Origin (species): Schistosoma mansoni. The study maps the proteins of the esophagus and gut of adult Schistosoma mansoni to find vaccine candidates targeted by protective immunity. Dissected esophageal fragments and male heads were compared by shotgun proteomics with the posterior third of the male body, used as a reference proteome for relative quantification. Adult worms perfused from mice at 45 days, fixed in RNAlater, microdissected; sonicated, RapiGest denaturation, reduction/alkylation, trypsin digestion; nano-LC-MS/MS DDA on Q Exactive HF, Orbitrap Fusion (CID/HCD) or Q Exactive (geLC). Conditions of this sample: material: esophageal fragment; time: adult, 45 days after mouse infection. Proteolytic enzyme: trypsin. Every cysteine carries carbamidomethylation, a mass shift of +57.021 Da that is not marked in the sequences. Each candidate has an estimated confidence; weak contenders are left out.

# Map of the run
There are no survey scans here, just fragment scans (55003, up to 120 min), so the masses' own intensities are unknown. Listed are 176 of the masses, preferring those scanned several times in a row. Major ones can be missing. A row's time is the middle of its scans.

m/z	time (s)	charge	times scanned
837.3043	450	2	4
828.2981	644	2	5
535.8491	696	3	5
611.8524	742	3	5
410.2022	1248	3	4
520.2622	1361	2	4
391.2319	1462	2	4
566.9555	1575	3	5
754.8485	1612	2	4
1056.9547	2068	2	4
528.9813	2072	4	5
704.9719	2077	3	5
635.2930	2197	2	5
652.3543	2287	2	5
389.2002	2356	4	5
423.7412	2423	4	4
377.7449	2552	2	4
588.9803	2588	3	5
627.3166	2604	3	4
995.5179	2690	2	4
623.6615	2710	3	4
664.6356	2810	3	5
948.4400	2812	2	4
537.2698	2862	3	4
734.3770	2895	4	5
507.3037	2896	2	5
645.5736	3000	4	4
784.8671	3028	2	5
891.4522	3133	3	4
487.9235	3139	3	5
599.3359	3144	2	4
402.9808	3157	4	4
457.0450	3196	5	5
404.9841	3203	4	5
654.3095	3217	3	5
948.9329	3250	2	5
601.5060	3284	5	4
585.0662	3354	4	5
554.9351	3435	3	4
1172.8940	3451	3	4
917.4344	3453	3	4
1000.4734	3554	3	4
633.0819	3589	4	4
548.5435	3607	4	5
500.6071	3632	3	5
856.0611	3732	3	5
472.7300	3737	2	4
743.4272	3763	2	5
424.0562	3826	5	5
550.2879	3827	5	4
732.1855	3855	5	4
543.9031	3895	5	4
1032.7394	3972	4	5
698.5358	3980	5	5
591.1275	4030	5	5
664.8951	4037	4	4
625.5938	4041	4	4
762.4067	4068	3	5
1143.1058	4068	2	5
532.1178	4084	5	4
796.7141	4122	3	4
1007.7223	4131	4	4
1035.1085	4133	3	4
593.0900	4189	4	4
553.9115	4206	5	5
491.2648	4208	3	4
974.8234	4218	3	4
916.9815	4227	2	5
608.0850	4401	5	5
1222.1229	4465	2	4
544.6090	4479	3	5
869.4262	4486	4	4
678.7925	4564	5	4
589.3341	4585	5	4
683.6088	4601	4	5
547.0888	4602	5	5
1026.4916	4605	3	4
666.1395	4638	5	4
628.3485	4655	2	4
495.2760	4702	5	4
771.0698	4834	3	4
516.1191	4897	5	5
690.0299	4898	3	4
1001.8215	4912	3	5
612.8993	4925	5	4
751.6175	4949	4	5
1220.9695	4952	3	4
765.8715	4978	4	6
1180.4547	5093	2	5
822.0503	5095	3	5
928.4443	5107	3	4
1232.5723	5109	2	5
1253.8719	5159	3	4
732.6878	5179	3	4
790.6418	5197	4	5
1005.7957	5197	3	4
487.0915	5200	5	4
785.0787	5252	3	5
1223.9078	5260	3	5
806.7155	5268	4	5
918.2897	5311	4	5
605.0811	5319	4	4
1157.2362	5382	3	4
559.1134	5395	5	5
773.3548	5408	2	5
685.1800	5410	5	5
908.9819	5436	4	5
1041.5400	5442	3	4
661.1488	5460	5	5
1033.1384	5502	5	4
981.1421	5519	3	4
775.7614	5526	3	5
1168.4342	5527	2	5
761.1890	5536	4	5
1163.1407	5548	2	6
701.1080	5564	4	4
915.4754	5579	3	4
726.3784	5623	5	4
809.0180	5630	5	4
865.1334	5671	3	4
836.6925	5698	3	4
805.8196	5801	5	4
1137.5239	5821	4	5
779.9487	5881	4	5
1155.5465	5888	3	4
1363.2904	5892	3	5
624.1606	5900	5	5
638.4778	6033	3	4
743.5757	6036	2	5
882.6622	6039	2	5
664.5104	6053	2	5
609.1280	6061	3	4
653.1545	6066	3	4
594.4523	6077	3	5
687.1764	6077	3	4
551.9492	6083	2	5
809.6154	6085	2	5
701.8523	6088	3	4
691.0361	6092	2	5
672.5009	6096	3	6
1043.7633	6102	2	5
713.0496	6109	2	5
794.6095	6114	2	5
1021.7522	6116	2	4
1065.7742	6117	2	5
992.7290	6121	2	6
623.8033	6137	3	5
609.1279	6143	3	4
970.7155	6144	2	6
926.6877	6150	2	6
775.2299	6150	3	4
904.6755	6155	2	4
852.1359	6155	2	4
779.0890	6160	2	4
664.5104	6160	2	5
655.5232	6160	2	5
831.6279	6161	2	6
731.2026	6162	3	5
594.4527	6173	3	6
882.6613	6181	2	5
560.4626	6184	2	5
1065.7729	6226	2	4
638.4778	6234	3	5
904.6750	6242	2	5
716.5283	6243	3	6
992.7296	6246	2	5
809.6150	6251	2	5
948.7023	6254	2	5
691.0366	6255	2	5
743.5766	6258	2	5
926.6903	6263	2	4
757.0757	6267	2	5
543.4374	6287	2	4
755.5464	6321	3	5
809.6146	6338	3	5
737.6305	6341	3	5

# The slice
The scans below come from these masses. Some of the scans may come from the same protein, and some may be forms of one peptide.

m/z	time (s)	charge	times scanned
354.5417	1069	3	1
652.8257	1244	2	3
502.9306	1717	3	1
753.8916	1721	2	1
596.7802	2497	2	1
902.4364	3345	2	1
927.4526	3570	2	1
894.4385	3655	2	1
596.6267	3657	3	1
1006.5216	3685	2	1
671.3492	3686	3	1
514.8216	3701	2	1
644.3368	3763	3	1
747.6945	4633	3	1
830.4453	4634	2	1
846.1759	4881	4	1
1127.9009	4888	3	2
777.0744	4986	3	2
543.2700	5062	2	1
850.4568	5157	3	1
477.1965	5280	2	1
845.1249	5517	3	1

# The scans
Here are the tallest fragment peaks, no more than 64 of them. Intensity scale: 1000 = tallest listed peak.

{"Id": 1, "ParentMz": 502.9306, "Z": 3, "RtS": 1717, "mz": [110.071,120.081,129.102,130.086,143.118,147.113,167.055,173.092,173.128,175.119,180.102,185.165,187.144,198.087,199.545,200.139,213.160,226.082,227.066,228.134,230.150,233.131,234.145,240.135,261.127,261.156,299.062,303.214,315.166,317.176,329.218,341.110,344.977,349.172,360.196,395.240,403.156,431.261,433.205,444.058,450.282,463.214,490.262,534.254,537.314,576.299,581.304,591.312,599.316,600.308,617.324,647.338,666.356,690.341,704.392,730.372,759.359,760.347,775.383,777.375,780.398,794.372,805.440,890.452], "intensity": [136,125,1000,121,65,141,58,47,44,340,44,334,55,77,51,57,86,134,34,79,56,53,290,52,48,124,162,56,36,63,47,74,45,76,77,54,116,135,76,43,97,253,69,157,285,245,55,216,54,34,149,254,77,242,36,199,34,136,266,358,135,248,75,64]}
What each peak is:
- 147.113: y1+
- 234.145: y2+
- 349.172: y3+
- 463.214: y4+
- 576.299: y5+
- 690.341: y6+
- 777.375: y7+
- 890.452: y8+
- 329.218: b3+
- 617.324: b6+
- 129.102: y1-H2O+
- 130.086: y1-NH3+
- 759.359: y7-H2O+
- 760.347: y7-NH3+
- 599.316: b6-H2O+
- 315.166: internal INS
Best match: SKINSSLSNLNDSK
Chance of being right: 0.99
Source protein: Acetyltransferase component of pyruvate dehydrogenase complex (A0A5K4EZ50)

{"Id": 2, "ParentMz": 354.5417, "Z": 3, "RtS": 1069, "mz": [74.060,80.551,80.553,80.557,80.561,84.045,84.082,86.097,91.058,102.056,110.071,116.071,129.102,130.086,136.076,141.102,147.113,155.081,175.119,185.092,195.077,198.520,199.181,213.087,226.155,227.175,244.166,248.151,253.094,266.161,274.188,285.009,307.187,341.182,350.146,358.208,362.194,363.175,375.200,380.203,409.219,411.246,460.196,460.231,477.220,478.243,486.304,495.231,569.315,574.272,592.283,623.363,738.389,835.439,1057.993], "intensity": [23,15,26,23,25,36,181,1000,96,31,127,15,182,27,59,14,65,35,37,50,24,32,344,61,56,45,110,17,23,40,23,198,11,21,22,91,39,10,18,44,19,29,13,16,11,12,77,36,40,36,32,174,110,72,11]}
What each peak is:
- 147.113: y1+
- 74.060: y1++
- 244.166: y2+
- 358.208: y3+
- 486.304: y4+
- 623.363: y5+
- 738.389: y6+
- 835.439: y7+
- 227.175: b2+
- 129.102: y1-H2O+
- 130.086: y1-NH3+
- 226.155: y2-H2O+
- 341.182: y3-NH3+
- 409.219: y7-H2O++
- 199.181: a2+
- 185.092: internal PD-CO
- 213.087: internal PD
- 253.094: internal DH
- 266.161: internal HK
- 350.146: internal PDH
- 380.203: internal HKN
- 478.243: internal PDHK
- 495.231: internal DHKN
- 592.283: internal PDHKN
- 84.082: immonium K-NH3
- 86.097: immonium L/I
- 110.071: immonium H
Best match: LLPDHKNPK
Chance of being right: 0.99
Source protein: Acetyltransferase component of pyruvate dehydrogenase complex (A0A5K4EZ50)

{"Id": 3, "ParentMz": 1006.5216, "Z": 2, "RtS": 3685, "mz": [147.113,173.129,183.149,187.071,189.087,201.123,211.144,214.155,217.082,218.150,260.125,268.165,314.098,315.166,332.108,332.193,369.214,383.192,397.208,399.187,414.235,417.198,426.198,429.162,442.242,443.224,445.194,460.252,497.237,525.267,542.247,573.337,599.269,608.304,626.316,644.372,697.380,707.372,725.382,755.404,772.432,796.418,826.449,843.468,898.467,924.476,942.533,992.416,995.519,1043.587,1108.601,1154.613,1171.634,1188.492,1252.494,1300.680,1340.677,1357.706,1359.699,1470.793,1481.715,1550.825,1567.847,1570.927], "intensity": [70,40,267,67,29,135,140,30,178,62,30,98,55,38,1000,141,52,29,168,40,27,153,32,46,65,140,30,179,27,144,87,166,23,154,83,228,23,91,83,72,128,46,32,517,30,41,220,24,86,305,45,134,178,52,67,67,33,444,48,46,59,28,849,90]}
What each peak is:
- 147.113: y1+
- 218.150: y2+
- 332.193: y3+
- 460.252: y4+
- 573.337: y5+
- 644.372: y6+
- 772.432: y7+
- 843.468: y8+
- 942.533: y9+
- 1043.587: y10+
- 1171.634: y11+
- 1300.680: y12+
- 1357.706: y13+
- 1470.793: y14+
- 1567.847: y15+
- 217.082: b2+
- 332.108: b3+
- 445.194: b4+
- 542.247: b5+
- 201.123: y2-NH3+
- 315.166: y3-NH3+
- 442.242: y4-H2O+
- 443.224: y4-NH3+
- 755.404: y7-NH3+
- 826.449: y8-NH3+
- 1154.613: y11-NH3+
- 1340.677: y13-NH3+
- 1550.825: y15-NH3+
- 314.098: b3-H2O+
- 189.087: a2+
- 417.198: a4+
- 183.149: internal IP-CO
- 187.071: internal GE
- 211.144: internal IP
- 268.165: internal PLG
- 397.208: internal PLGE
- 525.267: internal PLGEQ
- 626.316: internal PLGEQT
Best match: TDDIPLGEQTVAQAIQNAK
Chance of being right: 0.99
Source protein: Coatomer subunit zeta (G4V8D5)

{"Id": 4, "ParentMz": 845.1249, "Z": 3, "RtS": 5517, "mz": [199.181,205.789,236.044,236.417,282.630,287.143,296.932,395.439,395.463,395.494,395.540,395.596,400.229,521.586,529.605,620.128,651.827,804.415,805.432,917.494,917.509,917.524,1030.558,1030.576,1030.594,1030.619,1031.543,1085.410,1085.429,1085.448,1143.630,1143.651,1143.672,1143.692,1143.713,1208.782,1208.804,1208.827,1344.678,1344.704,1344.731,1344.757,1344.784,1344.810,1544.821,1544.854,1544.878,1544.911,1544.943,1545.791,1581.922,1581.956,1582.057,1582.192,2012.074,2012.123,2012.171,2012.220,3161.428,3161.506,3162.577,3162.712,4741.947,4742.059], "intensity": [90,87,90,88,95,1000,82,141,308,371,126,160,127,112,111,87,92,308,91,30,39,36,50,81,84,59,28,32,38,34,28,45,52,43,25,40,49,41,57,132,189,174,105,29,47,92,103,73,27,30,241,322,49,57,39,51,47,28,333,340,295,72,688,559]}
What each peak is:
- 804.415: y7+
- 917.509: y8+
- 1030.594: y9+
- 1143.672: y10+
- 1344.757: y12+
- 1544.854: y14+
- 287.143: b2+
- 400.229: b3+
Best match: [+42.0106]-MLLEPSLYSINSILILDSEGKR
Chance of being right: 0.90
Source protein: Coatomer subunit zeta (G4V8D5)

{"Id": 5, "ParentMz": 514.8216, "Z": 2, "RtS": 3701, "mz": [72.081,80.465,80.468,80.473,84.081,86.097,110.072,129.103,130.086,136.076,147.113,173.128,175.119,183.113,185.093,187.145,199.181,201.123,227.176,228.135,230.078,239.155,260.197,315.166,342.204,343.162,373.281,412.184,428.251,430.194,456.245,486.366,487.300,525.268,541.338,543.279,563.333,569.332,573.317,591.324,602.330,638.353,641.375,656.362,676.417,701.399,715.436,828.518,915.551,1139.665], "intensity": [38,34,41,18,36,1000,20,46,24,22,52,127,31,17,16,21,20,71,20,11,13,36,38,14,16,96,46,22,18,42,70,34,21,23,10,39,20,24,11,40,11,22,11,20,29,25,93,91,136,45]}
What each peak is:
- 147.113: y1+
- 260.197: y2+
- 373.281: y3+
- 486.366: y4+
- 715.436: y6+
- 828.518: y7+
- 915.551: y8+
- 201.123: b2+
- 428.251: b4+
- 543.279: b5+
- 656.362: b6+
- 129.103: y1-H2O+
- 130.086: y1-NH3+
- 183.113: b2-H2O+
- 525.268: b5-H2O+
- 638.353: b6-H2O+
- 173.128: a2+
- 199.181: internal IL-CO
- 227.176: internal IL
- 228.135: internal LN
- 230.078: internal ND
- 315.166: internal SLN
- 342.204: internal DIL
- 343.162: internal LND
- 430.194: internal SLND
- 456.245: internal LNDI
- 84.081: immonium K-NH3
- 86.097: immonium L/I
Best match: ISLNDILIK
Chance of being right: 0.99
Source protein: Acetyltransferase component of pyruvate dehydrogenase complex (A0A5K4EZ50)

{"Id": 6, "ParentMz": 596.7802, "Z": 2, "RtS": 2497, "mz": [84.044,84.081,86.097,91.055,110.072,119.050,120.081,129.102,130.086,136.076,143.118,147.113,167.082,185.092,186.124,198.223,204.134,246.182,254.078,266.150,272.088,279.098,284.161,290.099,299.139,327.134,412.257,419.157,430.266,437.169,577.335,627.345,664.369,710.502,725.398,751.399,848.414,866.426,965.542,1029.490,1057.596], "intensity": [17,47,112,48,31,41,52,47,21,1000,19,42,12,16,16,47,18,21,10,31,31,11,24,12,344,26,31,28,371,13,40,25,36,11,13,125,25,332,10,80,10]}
What each peak is:
- 147.113: y1+
- 246.182: y2+
- 430.266: y4+
- 577.335: y5+
- 664.369: y6+
- 751.399: y7+
- 866.426: y8+
- 1029.490: y9+
- 327.134: b2+
- 129.102: y1-H2O+
- 130.086: y1-NH3+
- 412.257: y4-H2O+
- 848.414: y8-H2O+
- 299.139: a2+
- 167.082: internal PS-H2O
- 185.092: internal PS
- 266.150: internal PSV-H2O
- 272.088: internal DSS-H2O
- 279.098: internal YD
- 284.161: internal PSV
- 290.099: internal DSS
- 437.169: internal DSSF
- 84.081: immonium K-NH3
- 120.081: immonium F
- 136.076: immonium Y
Best match: YYDSSFPSVK
Chance of being right: 0.99
Source protein: Coatomer subunit zeta (G4V8D5)

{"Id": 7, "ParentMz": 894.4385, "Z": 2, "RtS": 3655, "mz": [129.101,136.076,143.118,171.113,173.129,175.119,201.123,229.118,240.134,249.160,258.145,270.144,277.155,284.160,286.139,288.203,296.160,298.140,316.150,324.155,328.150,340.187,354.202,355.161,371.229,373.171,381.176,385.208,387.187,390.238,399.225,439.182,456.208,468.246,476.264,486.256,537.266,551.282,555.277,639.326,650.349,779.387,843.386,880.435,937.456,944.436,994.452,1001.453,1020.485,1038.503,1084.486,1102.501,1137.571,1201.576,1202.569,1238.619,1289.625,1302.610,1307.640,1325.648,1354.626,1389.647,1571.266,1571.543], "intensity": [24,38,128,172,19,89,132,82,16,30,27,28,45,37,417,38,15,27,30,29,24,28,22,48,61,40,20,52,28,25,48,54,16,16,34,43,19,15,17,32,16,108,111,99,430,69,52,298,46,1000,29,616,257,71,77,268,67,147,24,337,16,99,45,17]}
What each peak is:
- 175.119: y1+
- 288.203: y2+
- 476.264: y4+
- 639.326: y5+
- 843.386: y7+
- 944.436: y8+
- 1001.453: y9+
- 1102.501: y10+
- 1201.576: y11+
- 1302.610: y12+
- 1389.647: y13+
- 171.113: b2+
- 286.139: b3+
- 399.225: b4+
- 486.256: b5+
- 779.387: y7-CH4SO+
- 880.435: y8-CH4SO+
- 937.456: y9-CH4SO+
- 1038.503: y10-CH4SO+
- 1084.486: y10-H2O+
- 1137.571: y11-CH4SO+
- 1238.619: y12-CH4SO+
- 1325.648: y13-CH4SO+
- 468.246: b5-H2O+
- 143.118: a2+
- 258.145: a3+
- 371.229: a4+
- 298.140: internal DLS-H2O
- 316.150: internal DLS
- 136.076: immonium Y
- 1202.569: y11+ isotope
Best match: GLDLSTVTGTGM[+15.9949]YGMIR
Chance of being right: 0.99
Source protein: Acetyltransferase component of pyruvate dehydrogenase complex (A0A5K4EZ50)

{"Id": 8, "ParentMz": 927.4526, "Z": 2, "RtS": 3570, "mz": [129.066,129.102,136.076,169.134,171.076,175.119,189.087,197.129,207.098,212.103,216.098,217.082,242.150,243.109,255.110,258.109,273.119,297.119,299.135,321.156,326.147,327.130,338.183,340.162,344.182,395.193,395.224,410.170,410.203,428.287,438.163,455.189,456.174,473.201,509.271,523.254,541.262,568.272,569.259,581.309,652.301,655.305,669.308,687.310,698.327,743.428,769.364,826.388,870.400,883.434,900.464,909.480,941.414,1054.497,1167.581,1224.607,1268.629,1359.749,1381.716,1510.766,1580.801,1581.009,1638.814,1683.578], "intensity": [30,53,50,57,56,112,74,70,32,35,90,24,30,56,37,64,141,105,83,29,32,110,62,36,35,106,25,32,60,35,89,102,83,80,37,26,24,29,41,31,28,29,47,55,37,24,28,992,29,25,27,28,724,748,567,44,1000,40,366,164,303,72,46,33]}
What each peak is:
- 175.119: y1+
- 338.183: y2+
- 698.327: y5+
- 769.364: y6+
- 826.388: y7+
- 941.414: y8+
- 1054.497: y9+
- 1167.581: y10+
- 1268.629: y11+
- 1381.716: y12+
- 1510.766: y13+
- 1638.814: y15+
- 216.098: b2+
- 273.119: b3+
- 473.201: b5+
- 321.156: y2-NH3+
- 255.110: b3-H2O+
- 326.147: b4-H2O+
- 327.130: b4-NH3+
- 455.189: b5-H2O+
- 456.174: b5-NH3+
- 568.272: b6-H2O+
- 569.259: b6-NH3+
- 129.066: internal GA
- 243.109: internal NGA
- 258.109: internal GAE
- 344.182: internal EIT
- 136.076: immonium Y
Best match: TNGAEITLLDGATCVYR
Chance of being right: 0.99
Source protein: Coatomer subunit zeta (G4V8D5)

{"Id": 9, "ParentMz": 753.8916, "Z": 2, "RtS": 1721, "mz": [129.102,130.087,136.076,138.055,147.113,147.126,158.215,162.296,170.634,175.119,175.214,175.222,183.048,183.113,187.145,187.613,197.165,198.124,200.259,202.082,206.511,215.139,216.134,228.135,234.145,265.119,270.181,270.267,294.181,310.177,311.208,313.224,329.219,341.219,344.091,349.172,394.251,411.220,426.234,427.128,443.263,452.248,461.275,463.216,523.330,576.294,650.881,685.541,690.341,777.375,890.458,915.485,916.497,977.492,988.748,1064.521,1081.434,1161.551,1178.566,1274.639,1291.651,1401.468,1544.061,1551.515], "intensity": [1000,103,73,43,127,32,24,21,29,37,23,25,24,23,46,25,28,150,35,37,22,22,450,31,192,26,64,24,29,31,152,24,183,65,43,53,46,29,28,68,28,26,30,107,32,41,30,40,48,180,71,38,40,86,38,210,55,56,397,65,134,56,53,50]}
The same neutral mass as scan 1, in a different charge state and at about the same time. Shared peaks include that scan's y1+, y2+, y3+, y4+, y5+, y6+, y7+ and y8+.
What each peak is:
- 147.113: y1+
- 234.145: y2+
- 349.172: y3+
- 463.216: y4+
- 576.294: y5+
- 690.341: y6+
- 777.375: y7+
- 890.458: y8+
- 977.492: y9+
- 1064.521: y10+
- 1178.566: y11+
- 1291.651: y12+
- 216.134: b2+
- 329.219: b3+
- 443.263: b4+
- 129.102: y1-H2O+
- 130.087: y1-NH3+
- 198.124: b2-H2O+
- 311.208: b3-H2O+
- 426.234: b4-NH3+
- 202.082: internal NS
- 228.135: internal IN
Best match: SKINSSLSNLNDSK
Chance of being right: 0.99
Source protein: Acetyltransferase component of pyruvate dehydrogenase complex (A0A5K4EZ50)

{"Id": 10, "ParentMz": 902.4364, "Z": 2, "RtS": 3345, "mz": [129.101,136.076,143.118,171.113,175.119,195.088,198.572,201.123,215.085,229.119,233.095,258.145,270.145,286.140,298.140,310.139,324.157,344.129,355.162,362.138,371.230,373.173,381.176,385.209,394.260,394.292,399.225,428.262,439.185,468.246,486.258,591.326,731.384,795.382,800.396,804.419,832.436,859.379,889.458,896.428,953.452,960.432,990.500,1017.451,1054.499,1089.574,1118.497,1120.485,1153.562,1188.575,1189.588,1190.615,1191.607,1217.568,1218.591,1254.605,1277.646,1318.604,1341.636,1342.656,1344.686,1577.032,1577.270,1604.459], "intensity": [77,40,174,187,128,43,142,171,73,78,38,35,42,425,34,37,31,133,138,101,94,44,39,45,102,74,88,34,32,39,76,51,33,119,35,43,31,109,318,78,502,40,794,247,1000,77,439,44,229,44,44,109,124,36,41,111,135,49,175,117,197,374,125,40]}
Against scan 7, this peptide measures about 16.00 Da heavier. The peaks in common include that scan's b2+, b3+, b4+, b5+ and y1+. Moved by the same mass: that scan's y7+ to 859.379, y8+ to 960.432, y9+ to 1017.451, y10+ to 1118.497, y11+ to 1217.568.
What each peak is:
- 175.119: y1+
- 859.379: y7+
- 960.432: y8+
- 1017.451: y9+
- 1118.497: y10+
- 1217.568: y11+
- 1318.604: y12+
- 171.113: b2+
- 286.140: b3+
- 399.225: b4+
- 486.258: b5+
- 428.262: y4-CH4SO+
- 591.326: y5-CH4SO+
- 795.382: y7-CH4SO+
- 896.428: y8-CH4SO+
- 953.452: y9-CH4SO+
- 1054.499: y10-CH4SO+
- 1153.562: y11-CH4SO+
- 468.246: b5-H2O+
- 143.118: a2+
- 258.145: a3+
- 371.230: a4+
- 136.076: immonium Y
Best match: GLDLSTVTGTGM[+15.9949]YGM[+15.9949]IR
Chance of being right: 0.99
Source protein: Acetyltransferase component of pyruvate dehydrogenase complex (A0A5K4EZ50)

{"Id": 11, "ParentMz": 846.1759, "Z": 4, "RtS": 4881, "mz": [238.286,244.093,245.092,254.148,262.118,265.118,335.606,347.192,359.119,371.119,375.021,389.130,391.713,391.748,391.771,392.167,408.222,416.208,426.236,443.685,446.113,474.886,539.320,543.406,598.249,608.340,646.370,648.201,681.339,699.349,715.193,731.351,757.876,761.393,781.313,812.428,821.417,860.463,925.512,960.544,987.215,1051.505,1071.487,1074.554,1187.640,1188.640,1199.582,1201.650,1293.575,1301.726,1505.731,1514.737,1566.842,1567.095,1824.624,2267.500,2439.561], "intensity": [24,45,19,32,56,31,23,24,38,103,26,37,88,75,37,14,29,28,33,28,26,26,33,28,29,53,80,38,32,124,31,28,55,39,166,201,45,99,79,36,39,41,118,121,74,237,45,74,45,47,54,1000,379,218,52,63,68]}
What each peak is:
- 1071.487: y9+
- 1199.582: y10+
- 1514.737: y13+
- 757.876: y13++
- 254.148: internal PVG
- 359.119: internal QDD
- 389.130: internal DDSA
- 426.236: internal PVGTA
- 539.320: internal PVGTAL
Best match: DIPVGTALCIIVQDDSAVPAFKDYVTESTEK
Chance of being right: 0.60
Source protein: Acetyltransferase component of pyruvate dehydrogenase complex (A0A5K4EZ50), if the peptide is right
Another precursor seems to contribute: FNEILDVVDGIMVAR/2 at m/z 845.95, with b2+ 262.118, y6+ 646.370, y7+ 761.393, y8+ 860.463, y11+ 1187.640

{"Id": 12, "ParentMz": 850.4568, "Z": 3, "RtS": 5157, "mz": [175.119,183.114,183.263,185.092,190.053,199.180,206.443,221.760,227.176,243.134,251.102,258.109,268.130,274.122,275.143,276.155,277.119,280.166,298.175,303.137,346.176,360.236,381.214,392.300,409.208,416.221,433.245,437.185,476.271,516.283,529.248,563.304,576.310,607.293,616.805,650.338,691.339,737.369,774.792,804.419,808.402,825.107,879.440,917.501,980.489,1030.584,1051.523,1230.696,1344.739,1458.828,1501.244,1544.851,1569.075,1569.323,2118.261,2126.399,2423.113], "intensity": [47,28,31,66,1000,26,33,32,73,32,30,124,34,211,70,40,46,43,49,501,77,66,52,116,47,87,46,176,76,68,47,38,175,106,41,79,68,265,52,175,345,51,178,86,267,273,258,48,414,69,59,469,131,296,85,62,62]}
Relative to scan 4, this peptide measures about 16.00 Da heavier. Shared peaks include that scan's y7+, y8+, y9+, y12+ and y14+. Shifted by that mass: scan 4's b2+ to 303.137, b3+ to 416.221.
What each peak is:
- 175.119: y1+
- 360.236: y3+
- 576.310: y5+
- 691.339: y6+
- 346.176: y6++
- 804.419: y7+
- 917.501: y8+
- 1030.584: y9+
- 1230.696: y11+
- 1344.739: y12+
- 1544.851: y14+
- 190.053: b1+
- 303.137: b2+
- 416.221: b3+
- 275.143: a2+
- 185.092: internal PS
- 199.180: internal LL-CO
- 227.176: internal LL
- 243.134: internal LE
- 251.102: internal YS
- 280.166: internal PSL-H2O
- 298.175: internal PSL
Best match: [+42.0106]-M[+15.9949]LLEPSLYSINSILILDSEGKR
Chance of being right: 0.99
Source protein: Coatomer subunit zeta (G4V8D5)
Another precursor seems to contribute: LCYVALDFEQEMATAASSSSLEK/3 at m/z 850.73, with b2+ 274.122, y2+ 276.155, b3+ 437.185, y4+ 476.271, y5+ 563.304, b5+ 607.293, y6+ 650.338, y7+ 737.369, y8+ 808.402, y9+ 879.440, y10+ 980.489, y11+ 1051.523

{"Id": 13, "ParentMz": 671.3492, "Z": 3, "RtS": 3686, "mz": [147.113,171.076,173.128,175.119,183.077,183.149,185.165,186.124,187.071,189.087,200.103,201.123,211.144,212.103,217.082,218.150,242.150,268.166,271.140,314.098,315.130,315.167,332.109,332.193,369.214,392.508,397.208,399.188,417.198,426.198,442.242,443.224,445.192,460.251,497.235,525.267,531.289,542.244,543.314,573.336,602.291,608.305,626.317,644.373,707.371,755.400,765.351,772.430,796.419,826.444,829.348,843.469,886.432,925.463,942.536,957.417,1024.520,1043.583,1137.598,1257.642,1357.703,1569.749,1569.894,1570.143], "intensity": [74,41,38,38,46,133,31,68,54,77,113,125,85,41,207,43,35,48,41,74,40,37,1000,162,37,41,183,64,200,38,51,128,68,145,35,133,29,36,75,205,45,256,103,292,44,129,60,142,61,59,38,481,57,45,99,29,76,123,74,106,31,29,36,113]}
Same neutral mass as scan 3, in a different charge state and at about the same time. Shared peaks include that scan's y4+, y5+, y6+, y7+, y8+, y9+, y10+ and y13+.
What each peak is:
- 147.113: y1+
- 218.150: y2+
- 332.193: y3+
- 460.251: y4+
- 573.336: y5+
- 644.373: y6+
- 772.430: y7+
- 843.469: y8+
- 942.536: y9+
- 1043.583: y10+
- 1357.703: y13+
- 217.082: b2+
- 332.109: b3+
- 445.192: b4+
- 542.244: b5+
- 201.123: y2-NH3+
- 315.167: y3-NH3+
- 442.242: y4-H2O+
- 443.224: y4-NH3+
- 755.400: y7-NH3+
- 826.444: y8-NH3+
- 314.098: b3-H2O+
- 189.087: a2+
- 417.198: a4+
- 183.149: internal IP-CO
- 187.071: internal GE
- 200.103: internal AQ
- 211.144: internal IP
- 242.150: internal IQ
- 268.166: internal PLG
- 271.140: internal AQA
- 315.130: internal GEQ
- 397.208: internal PLGE
- 525.267: internal PLGEQ
- 626.317: internal PLGEQT
Best match: TDDIPLGEQTVAQAIQNAK
Chance of being right: 0.99
Source protein: Coatomer subunit zeta (G4V8D5)

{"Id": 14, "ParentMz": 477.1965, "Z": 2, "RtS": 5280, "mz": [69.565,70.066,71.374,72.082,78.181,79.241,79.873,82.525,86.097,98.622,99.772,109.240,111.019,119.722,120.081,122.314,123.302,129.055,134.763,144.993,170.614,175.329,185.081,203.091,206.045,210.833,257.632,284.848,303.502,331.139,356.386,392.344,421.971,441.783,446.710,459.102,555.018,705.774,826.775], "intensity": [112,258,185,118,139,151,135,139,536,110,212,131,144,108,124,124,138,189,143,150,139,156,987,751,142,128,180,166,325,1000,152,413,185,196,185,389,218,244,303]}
What each peak is: no assignments
Best match: no peptide assigned

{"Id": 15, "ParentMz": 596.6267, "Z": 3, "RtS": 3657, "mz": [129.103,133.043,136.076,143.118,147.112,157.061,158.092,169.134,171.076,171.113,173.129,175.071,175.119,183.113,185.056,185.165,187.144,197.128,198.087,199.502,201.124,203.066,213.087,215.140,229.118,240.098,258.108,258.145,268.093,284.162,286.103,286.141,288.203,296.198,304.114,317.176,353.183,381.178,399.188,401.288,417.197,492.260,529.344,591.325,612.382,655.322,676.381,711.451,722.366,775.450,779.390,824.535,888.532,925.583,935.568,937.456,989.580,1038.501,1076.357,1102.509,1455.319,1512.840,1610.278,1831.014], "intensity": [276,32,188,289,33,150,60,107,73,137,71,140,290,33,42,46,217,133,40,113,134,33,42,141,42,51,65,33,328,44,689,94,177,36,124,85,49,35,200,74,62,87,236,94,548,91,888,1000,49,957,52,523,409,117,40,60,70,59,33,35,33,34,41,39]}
The same neutral mass as scan 7, in a different charge state and at about the same time. A modification may sit on another residue here, which would move the fragments between the two sites. The peaks in common include scan 7's b2+, b3+, y1+, y2+ and y10+.
What each peak is:
- 175.119: y1+
- 288.203: y2+
- 492.260: y4+
- 655.322: y5+
- 1102.509: y10+
- 171.113: b2+
- 286.141: b3+
- 158.092: y1-NH3+
- 591.325: y5-CH4SO+
- 722.366: y6-CH4SO+
- 779.390: y7-CH4SO+
- 937.456: y9-CH4SO+
- 1038.501: y10-CH4SO+
- 143.118: a2+
- 258.145: a3+
- 136.076: immonium Y
Best match: GLDLSTVTGTGMYGM[+15.9949]IR
Chance of being right: 0.90
Source protein: Acetyltransferase component of pyruvate dehydrogenase complex (A0A5K4EZ50)
Another precursor seems to contribute: DSTLVM[+15.9949]QLLR/2 at m/z 596.32, with b2+ 203.066, b3+ 304.114, y3+ 401.288, b4+ 417.197, y4+ 529.344, y5+ 676.381, y6+ 775.450, y7+ 888.532, y8+ 989.580

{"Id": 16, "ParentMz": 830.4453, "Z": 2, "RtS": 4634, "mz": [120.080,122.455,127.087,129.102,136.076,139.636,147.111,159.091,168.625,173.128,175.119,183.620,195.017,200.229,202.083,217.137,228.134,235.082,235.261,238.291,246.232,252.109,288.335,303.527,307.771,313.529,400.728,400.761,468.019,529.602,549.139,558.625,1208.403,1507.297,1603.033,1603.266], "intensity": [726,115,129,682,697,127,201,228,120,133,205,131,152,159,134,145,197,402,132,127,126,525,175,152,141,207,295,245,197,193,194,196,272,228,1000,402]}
What each peak is: no assignments
Best match: no reliable match

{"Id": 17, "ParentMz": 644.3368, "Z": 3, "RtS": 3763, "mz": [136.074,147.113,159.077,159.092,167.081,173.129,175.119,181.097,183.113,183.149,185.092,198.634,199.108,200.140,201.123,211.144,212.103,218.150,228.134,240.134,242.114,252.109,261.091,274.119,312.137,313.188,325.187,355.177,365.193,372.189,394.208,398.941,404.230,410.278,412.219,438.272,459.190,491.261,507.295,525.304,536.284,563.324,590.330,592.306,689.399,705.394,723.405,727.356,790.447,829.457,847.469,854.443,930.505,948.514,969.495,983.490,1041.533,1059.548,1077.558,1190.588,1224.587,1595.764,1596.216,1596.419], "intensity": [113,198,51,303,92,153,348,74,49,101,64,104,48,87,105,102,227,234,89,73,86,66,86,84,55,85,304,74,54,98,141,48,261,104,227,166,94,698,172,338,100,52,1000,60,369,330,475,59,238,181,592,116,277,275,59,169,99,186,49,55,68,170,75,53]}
What each peak is:
- 147.113: y1+
- 218.150: y2+
- 404.230: y3+
- 491.261: y4+
- 590.330: y5+
- 689.399: y6+
- 790.447: y7+
- 847.469: y8+
- 948.514: y9+
- 1077.558: y10+
- 211.144: b2+
- 325.187: b3+
- 438.272: b4+
- 525.304: b5+
- 723.405: b7+
- 854.443: b8+
- 983.490: b9+
- 200.140: y2-H2O+
- 201.123: y2-NH3+
- 829.457: y8-H2O+
- 930.505: y9-H2O+
- 1059.548: y10-H2O+
- 1190.588: y11-H2O+
- 507.295: b5-H2O+
- 705.394: b7-H2O+
- 1224.587: b12-H2O+
- 183.149: a2+
- 410.278: a4+
- 159.077: internal TG
- 167.081: internal SP-H2O
- 181.097: internal PT-H2O
- 185.092: internal SP
- 199.108: internal PT
- 212.103: internal PN
- 228.134: internal NL
- 261.091: internal ME
- 274.119: internal SW
- 412.219: internal PNLS
- 459.190: internal PTME
- 159.092: immonium W
Best match: LPNLSPTMETGTVVSWAK
Chance of being right: 0.98
Source protein: Acetyltransferase component of pyruvate dehydrogenase complex (A0A5K4EZ50)

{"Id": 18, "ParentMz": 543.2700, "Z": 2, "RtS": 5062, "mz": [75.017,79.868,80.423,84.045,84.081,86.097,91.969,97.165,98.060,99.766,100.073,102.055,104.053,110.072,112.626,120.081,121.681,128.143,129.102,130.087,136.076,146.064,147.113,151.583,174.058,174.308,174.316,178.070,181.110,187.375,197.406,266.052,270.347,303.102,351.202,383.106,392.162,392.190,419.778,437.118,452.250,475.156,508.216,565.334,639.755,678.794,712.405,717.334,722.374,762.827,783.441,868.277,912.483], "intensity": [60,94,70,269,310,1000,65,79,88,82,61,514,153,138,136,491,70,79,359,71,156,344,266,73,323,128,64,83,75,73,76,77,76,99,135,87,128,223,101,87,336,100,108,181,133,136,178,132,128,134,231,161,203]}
What each peak is:
- 147.113: y1+
- 351.202: y3+
- 452.250: y4+
- 565.334: y5+
- 712.405: y6+
- 783.441: y7+
- 912.483: y8+
- 174.058: b1+
- 303.102: b2+
- 129.102: y1-H2O+
- 130.087: y1-NH3+
- 717.334: b6-H2O+
- 146.064: a1+
- 84.045: immonium E-H2O
- 84.081: immonium K-NH3
- 86.097: immonium L/I
- 102.055: immonium E
- 104.053: immonium M
- 120.081: immonium F
Best match: [+42.0106]-MEAFLTGFK
Chance of being right: 0.99
Source protein: Replication factor C / DNA polymerase III gamma-tau subunit, putative (G4LY44)

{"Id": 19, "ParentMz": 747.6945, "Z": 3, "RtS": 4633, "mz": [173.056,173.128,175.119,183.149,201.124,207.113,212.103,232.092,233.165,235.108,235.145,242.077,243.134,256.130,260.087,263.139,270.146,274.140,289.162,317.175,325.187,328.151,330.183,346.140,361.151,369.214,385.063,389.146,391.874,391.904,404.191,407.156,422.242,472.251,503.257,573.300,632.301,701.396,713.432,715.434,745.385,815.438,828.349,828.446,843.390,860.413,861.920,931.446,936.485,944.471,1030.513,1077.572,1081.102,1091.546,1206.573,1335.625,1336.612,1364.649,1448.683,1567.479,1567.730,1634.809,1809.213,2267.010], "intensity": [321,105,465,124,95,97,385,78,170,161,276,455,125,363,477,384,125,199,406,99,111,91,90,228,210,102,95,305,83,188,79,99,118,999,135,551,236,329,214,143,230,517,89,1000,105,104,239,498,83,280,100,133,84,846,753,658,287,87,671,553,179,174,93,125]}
What each peak is:
- 175.119: y1+
- 472.251: y4+
- 573.300: y5+
- 701.396: y6+
- 815.438: y7+
- 944.471: y8+
- 1091.546: y9+
- 1206.573: y10+
- 1335.625: y11+
- 1448.683: y12+
- 1634.809: y14+
- 173.056: b2+
- 260.087: b3+
- 407.156: b4+
- 242.077: b3-H2O+
- 389.146: b4-H2O+
- 232.092: a3+
- 173.128: internal LS-CO
- 201.124: internal LS
- 207.113: internal SF-CO
- 235.108: internal SF
- 243.134: internal LE
- 256.130: internal SSV-H2O
- 270.146: internal TPA
- 274.140: internal SSV
Best match: DGSFLSSVLEDFENKTPAER
Chance of being right: 0.99
Source protein: Ubiquitin carboxyl-terminal hydrolase (A0A3Q0KSJ1)
Another precursor seems to contribute: VYVPTVFENYVADIEVDNR/3 at m/z 748.04, with b2+ 263.139, y2+ 289.162, y3+ 404.191, y4+ 503.257, y5+ 632.301, y6+ 745.385, y7+ 860.413, y8+ 931.446, y9+ 1030.513

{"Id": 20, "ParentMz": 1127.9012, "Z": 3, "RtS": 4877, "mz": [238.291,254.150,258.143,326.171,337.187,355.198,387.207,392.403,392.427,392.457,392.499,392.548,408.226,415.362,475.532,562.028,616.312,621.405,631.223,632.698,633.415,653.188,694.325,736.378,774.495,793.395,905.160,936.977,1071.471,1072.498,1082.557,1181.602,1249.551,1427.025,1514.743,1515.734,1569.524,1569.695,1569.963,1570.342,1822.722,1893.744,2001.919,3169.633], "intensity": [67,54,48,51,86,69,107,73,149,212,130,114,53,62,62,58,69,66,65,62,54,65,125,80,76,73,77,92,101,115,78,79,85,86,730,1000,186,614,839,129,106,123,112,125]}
What each peak is:
- 694.325: y6+
- 793.395: y7+
- 1071.471: y9+
- 1514.743: y13+
- 2001.919: y18+
- 326.171: b3+
- 258.143: y2-H2O+
- 1515.734: y13+ isotope
Best match: DIPVGTALCIIVQDDSAVPAFKDYVTESTEK
Chance of being right: 0.60
Source protein: Acetyltransferase component of pyruvate dehydrogenase complex (A0A5K4EZ50), if the peptide is right

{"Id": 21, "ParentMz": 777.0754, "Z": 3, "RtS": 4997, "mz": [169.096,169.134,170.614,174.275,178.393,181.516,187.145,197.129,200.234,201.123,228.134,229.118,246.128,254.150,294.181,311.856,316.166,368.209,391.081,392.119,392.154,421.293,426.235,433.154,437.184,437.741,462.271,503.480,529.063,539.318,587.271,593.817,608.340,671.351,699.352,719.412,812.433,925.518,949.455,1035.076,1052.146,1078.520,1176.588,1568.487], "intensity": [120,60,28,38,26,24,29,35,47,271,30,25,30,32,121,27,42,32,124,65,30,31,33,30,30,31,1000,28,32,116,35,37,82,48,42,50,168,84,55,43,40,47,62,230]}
What each peak is:
- 294.181: y2+
- 462.271: y4+
- 719.412: y7+
- 949.455: y9+
- 1176.588: y11+
- 229.118: b2+
- 201.123: a2+
- 169.096: internal PA
- 169.134: internal PV-CO
- 197.129: internal PV
- 228.134: internal VQ
- 254.150: internal PVG
- 316.166: internal PAF
- 426.235: internal PVGTA
- 539.318: internal PVGTAL
Best match: DIPVGTALCIIVQDDSAVPAFK
Chance of being right: 0.90
Source protein: Acetyltransferase component of pyruvate dehydrogenase complex (A0A5K4EZ50)

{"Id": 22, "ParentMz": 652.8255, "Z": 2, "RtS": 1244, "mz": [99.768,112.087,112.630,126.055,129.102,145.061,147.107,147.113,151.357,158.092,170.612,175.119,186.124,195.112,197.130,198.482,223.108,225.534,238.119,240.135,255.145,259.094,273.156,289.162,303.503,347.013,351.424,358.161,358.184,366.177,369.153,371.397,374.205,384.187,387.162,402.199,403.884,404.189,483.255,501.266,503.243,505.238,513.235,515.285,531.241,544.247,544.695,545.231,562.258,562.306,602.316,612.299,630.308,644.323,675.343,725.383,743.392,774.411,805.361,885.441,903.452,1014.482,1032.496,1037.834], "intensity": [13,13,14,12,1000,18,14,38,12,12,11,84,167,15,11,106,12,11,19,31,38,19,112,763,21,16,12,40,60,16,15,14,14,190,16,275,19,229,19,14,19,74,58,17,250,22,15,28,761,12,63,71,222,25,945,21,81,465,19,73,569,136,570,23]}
What each peak is: no assignments
Best match: none found

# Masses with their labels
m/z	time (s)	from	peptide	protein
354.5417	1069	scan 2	LLPDHKNPK	Acetyltransferase component of pyruvate dehydrogenase complex (A0A5K4EZ50)
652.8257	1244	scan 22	not assigned	-
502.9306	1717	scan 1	SKINSSLSNLNDSK	Acetyltransferase component of pyruvate dehydrogenase complex (A0A5K4EZ50)
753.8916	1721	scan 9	SKINSSLSNLNDSK	Acetyltransferase component of pyruvate dehydrogenase complex (A0A5K4EZ50)
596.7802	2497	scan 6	YYDSSFPSVK	Coatomer subunit zeta (G4V8D5)
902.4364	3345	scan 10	GLDLSTVTGTGM[+15.9949]YGM[+15.9949]IR	Acetyltransferase component of pyruvate dehydrogenase complex (A0A5K4EZ50)
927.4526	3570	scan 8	TNGAEITLLDGATCVYR	Coatomer subunit zeta (G4V8D5)
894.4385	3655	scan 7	GLDLSTVTGTGM[+15.9949]YGMIR	Acetyltransferase component of pyruvate dehydrogenase complex (A0A5K4EZ50)
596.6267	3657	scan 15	GLDLSTVTGTGMYGM[+15.9949]IR	Acetyltransferase component of pyruvate dehydrogenase complex (A0A5K4EZ50)
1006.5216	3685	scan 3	TDDIPLGEQTVAQAIQNAK	Coatomer subunit zeta (G4V8D5)
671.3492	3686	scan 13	TDDIPLGEQTVAQAIQNAK	Coatomer subunit zeta (G4V8D5)
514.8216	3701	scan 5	ISLNDILIK	Acetyltransferase component of pyruvate dehydrogenase complex (A0A5K4EZ50)
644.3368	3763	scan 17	LPNLSPTMETGTVVSWAK	Acetyltransferase component of pyruvate dehydrogenase complex (A0A5K4EZ50)
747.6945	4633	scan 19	DGSFLSSVLEDFENKTPAER	Ubiquitin carboxyl-terminal hydrolase (A0A3Q0KSJ1)
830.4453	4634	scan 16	not assigned	-
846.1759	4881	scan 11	DIPVGTALCIIVQDDSAVPAFKDYVTESTEK (uncertain)	Acetyltransferase component of pyruvate dehydrogenase complex (A0A5K4EZ50), if the peptide is right
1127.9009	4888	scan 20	DIPVGTALCIIVQDDSAVPAFKDYVTESTEK (uncertain)	Acetyltransferase component of pyruvate dehydrogenase complex (A0A5K4EZ50), if the peptide is right
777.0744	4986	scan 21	DIPVGTALCIIVQDDSAVPAFK	Acetyltransferase component of pyruvate dehydrogenase complex (A0A5K4EZ50)
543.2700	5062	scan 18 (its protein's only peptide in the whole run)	[+42.0106]-MEAFLTGFK	Replication factor C / DNA polymerase III gamma-tau subunit, putative (G4LY44) (rests on one peptide)
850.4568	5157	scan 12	[+42.0106]-M[+15.9949]LLEPSLYSINSILILDSEGKR	Coatomer subunit zeta (G4V8D5)
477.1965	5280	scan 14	not assigned	-
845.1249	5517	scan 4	[+42.0106]-MLLEPSLYSINSILILDSEGKR	Coatomer subunit zeta (G4V8D5)

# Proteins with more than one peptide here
- Scans 1, 2, 5, 7, 9, 10, 15, 17 and 21: 6 peptides of Acetyltransferase component of pyruvate dehydrogenase complex (A0A5K4EZ50). These scans cover residues 70-87, 130-151, 217-233, 302-315, 323-331 and 446-454 of its 497 residues. Scans 11 and 20 may belong here too.
- Scans 3, 4, 6, 8, 12 and 13: 4 peptides of Coatomer subunit zeta (G4V8D5). These scans cover residues 1-22, 27-36, 52-68 and 148-166 of its 175 residues.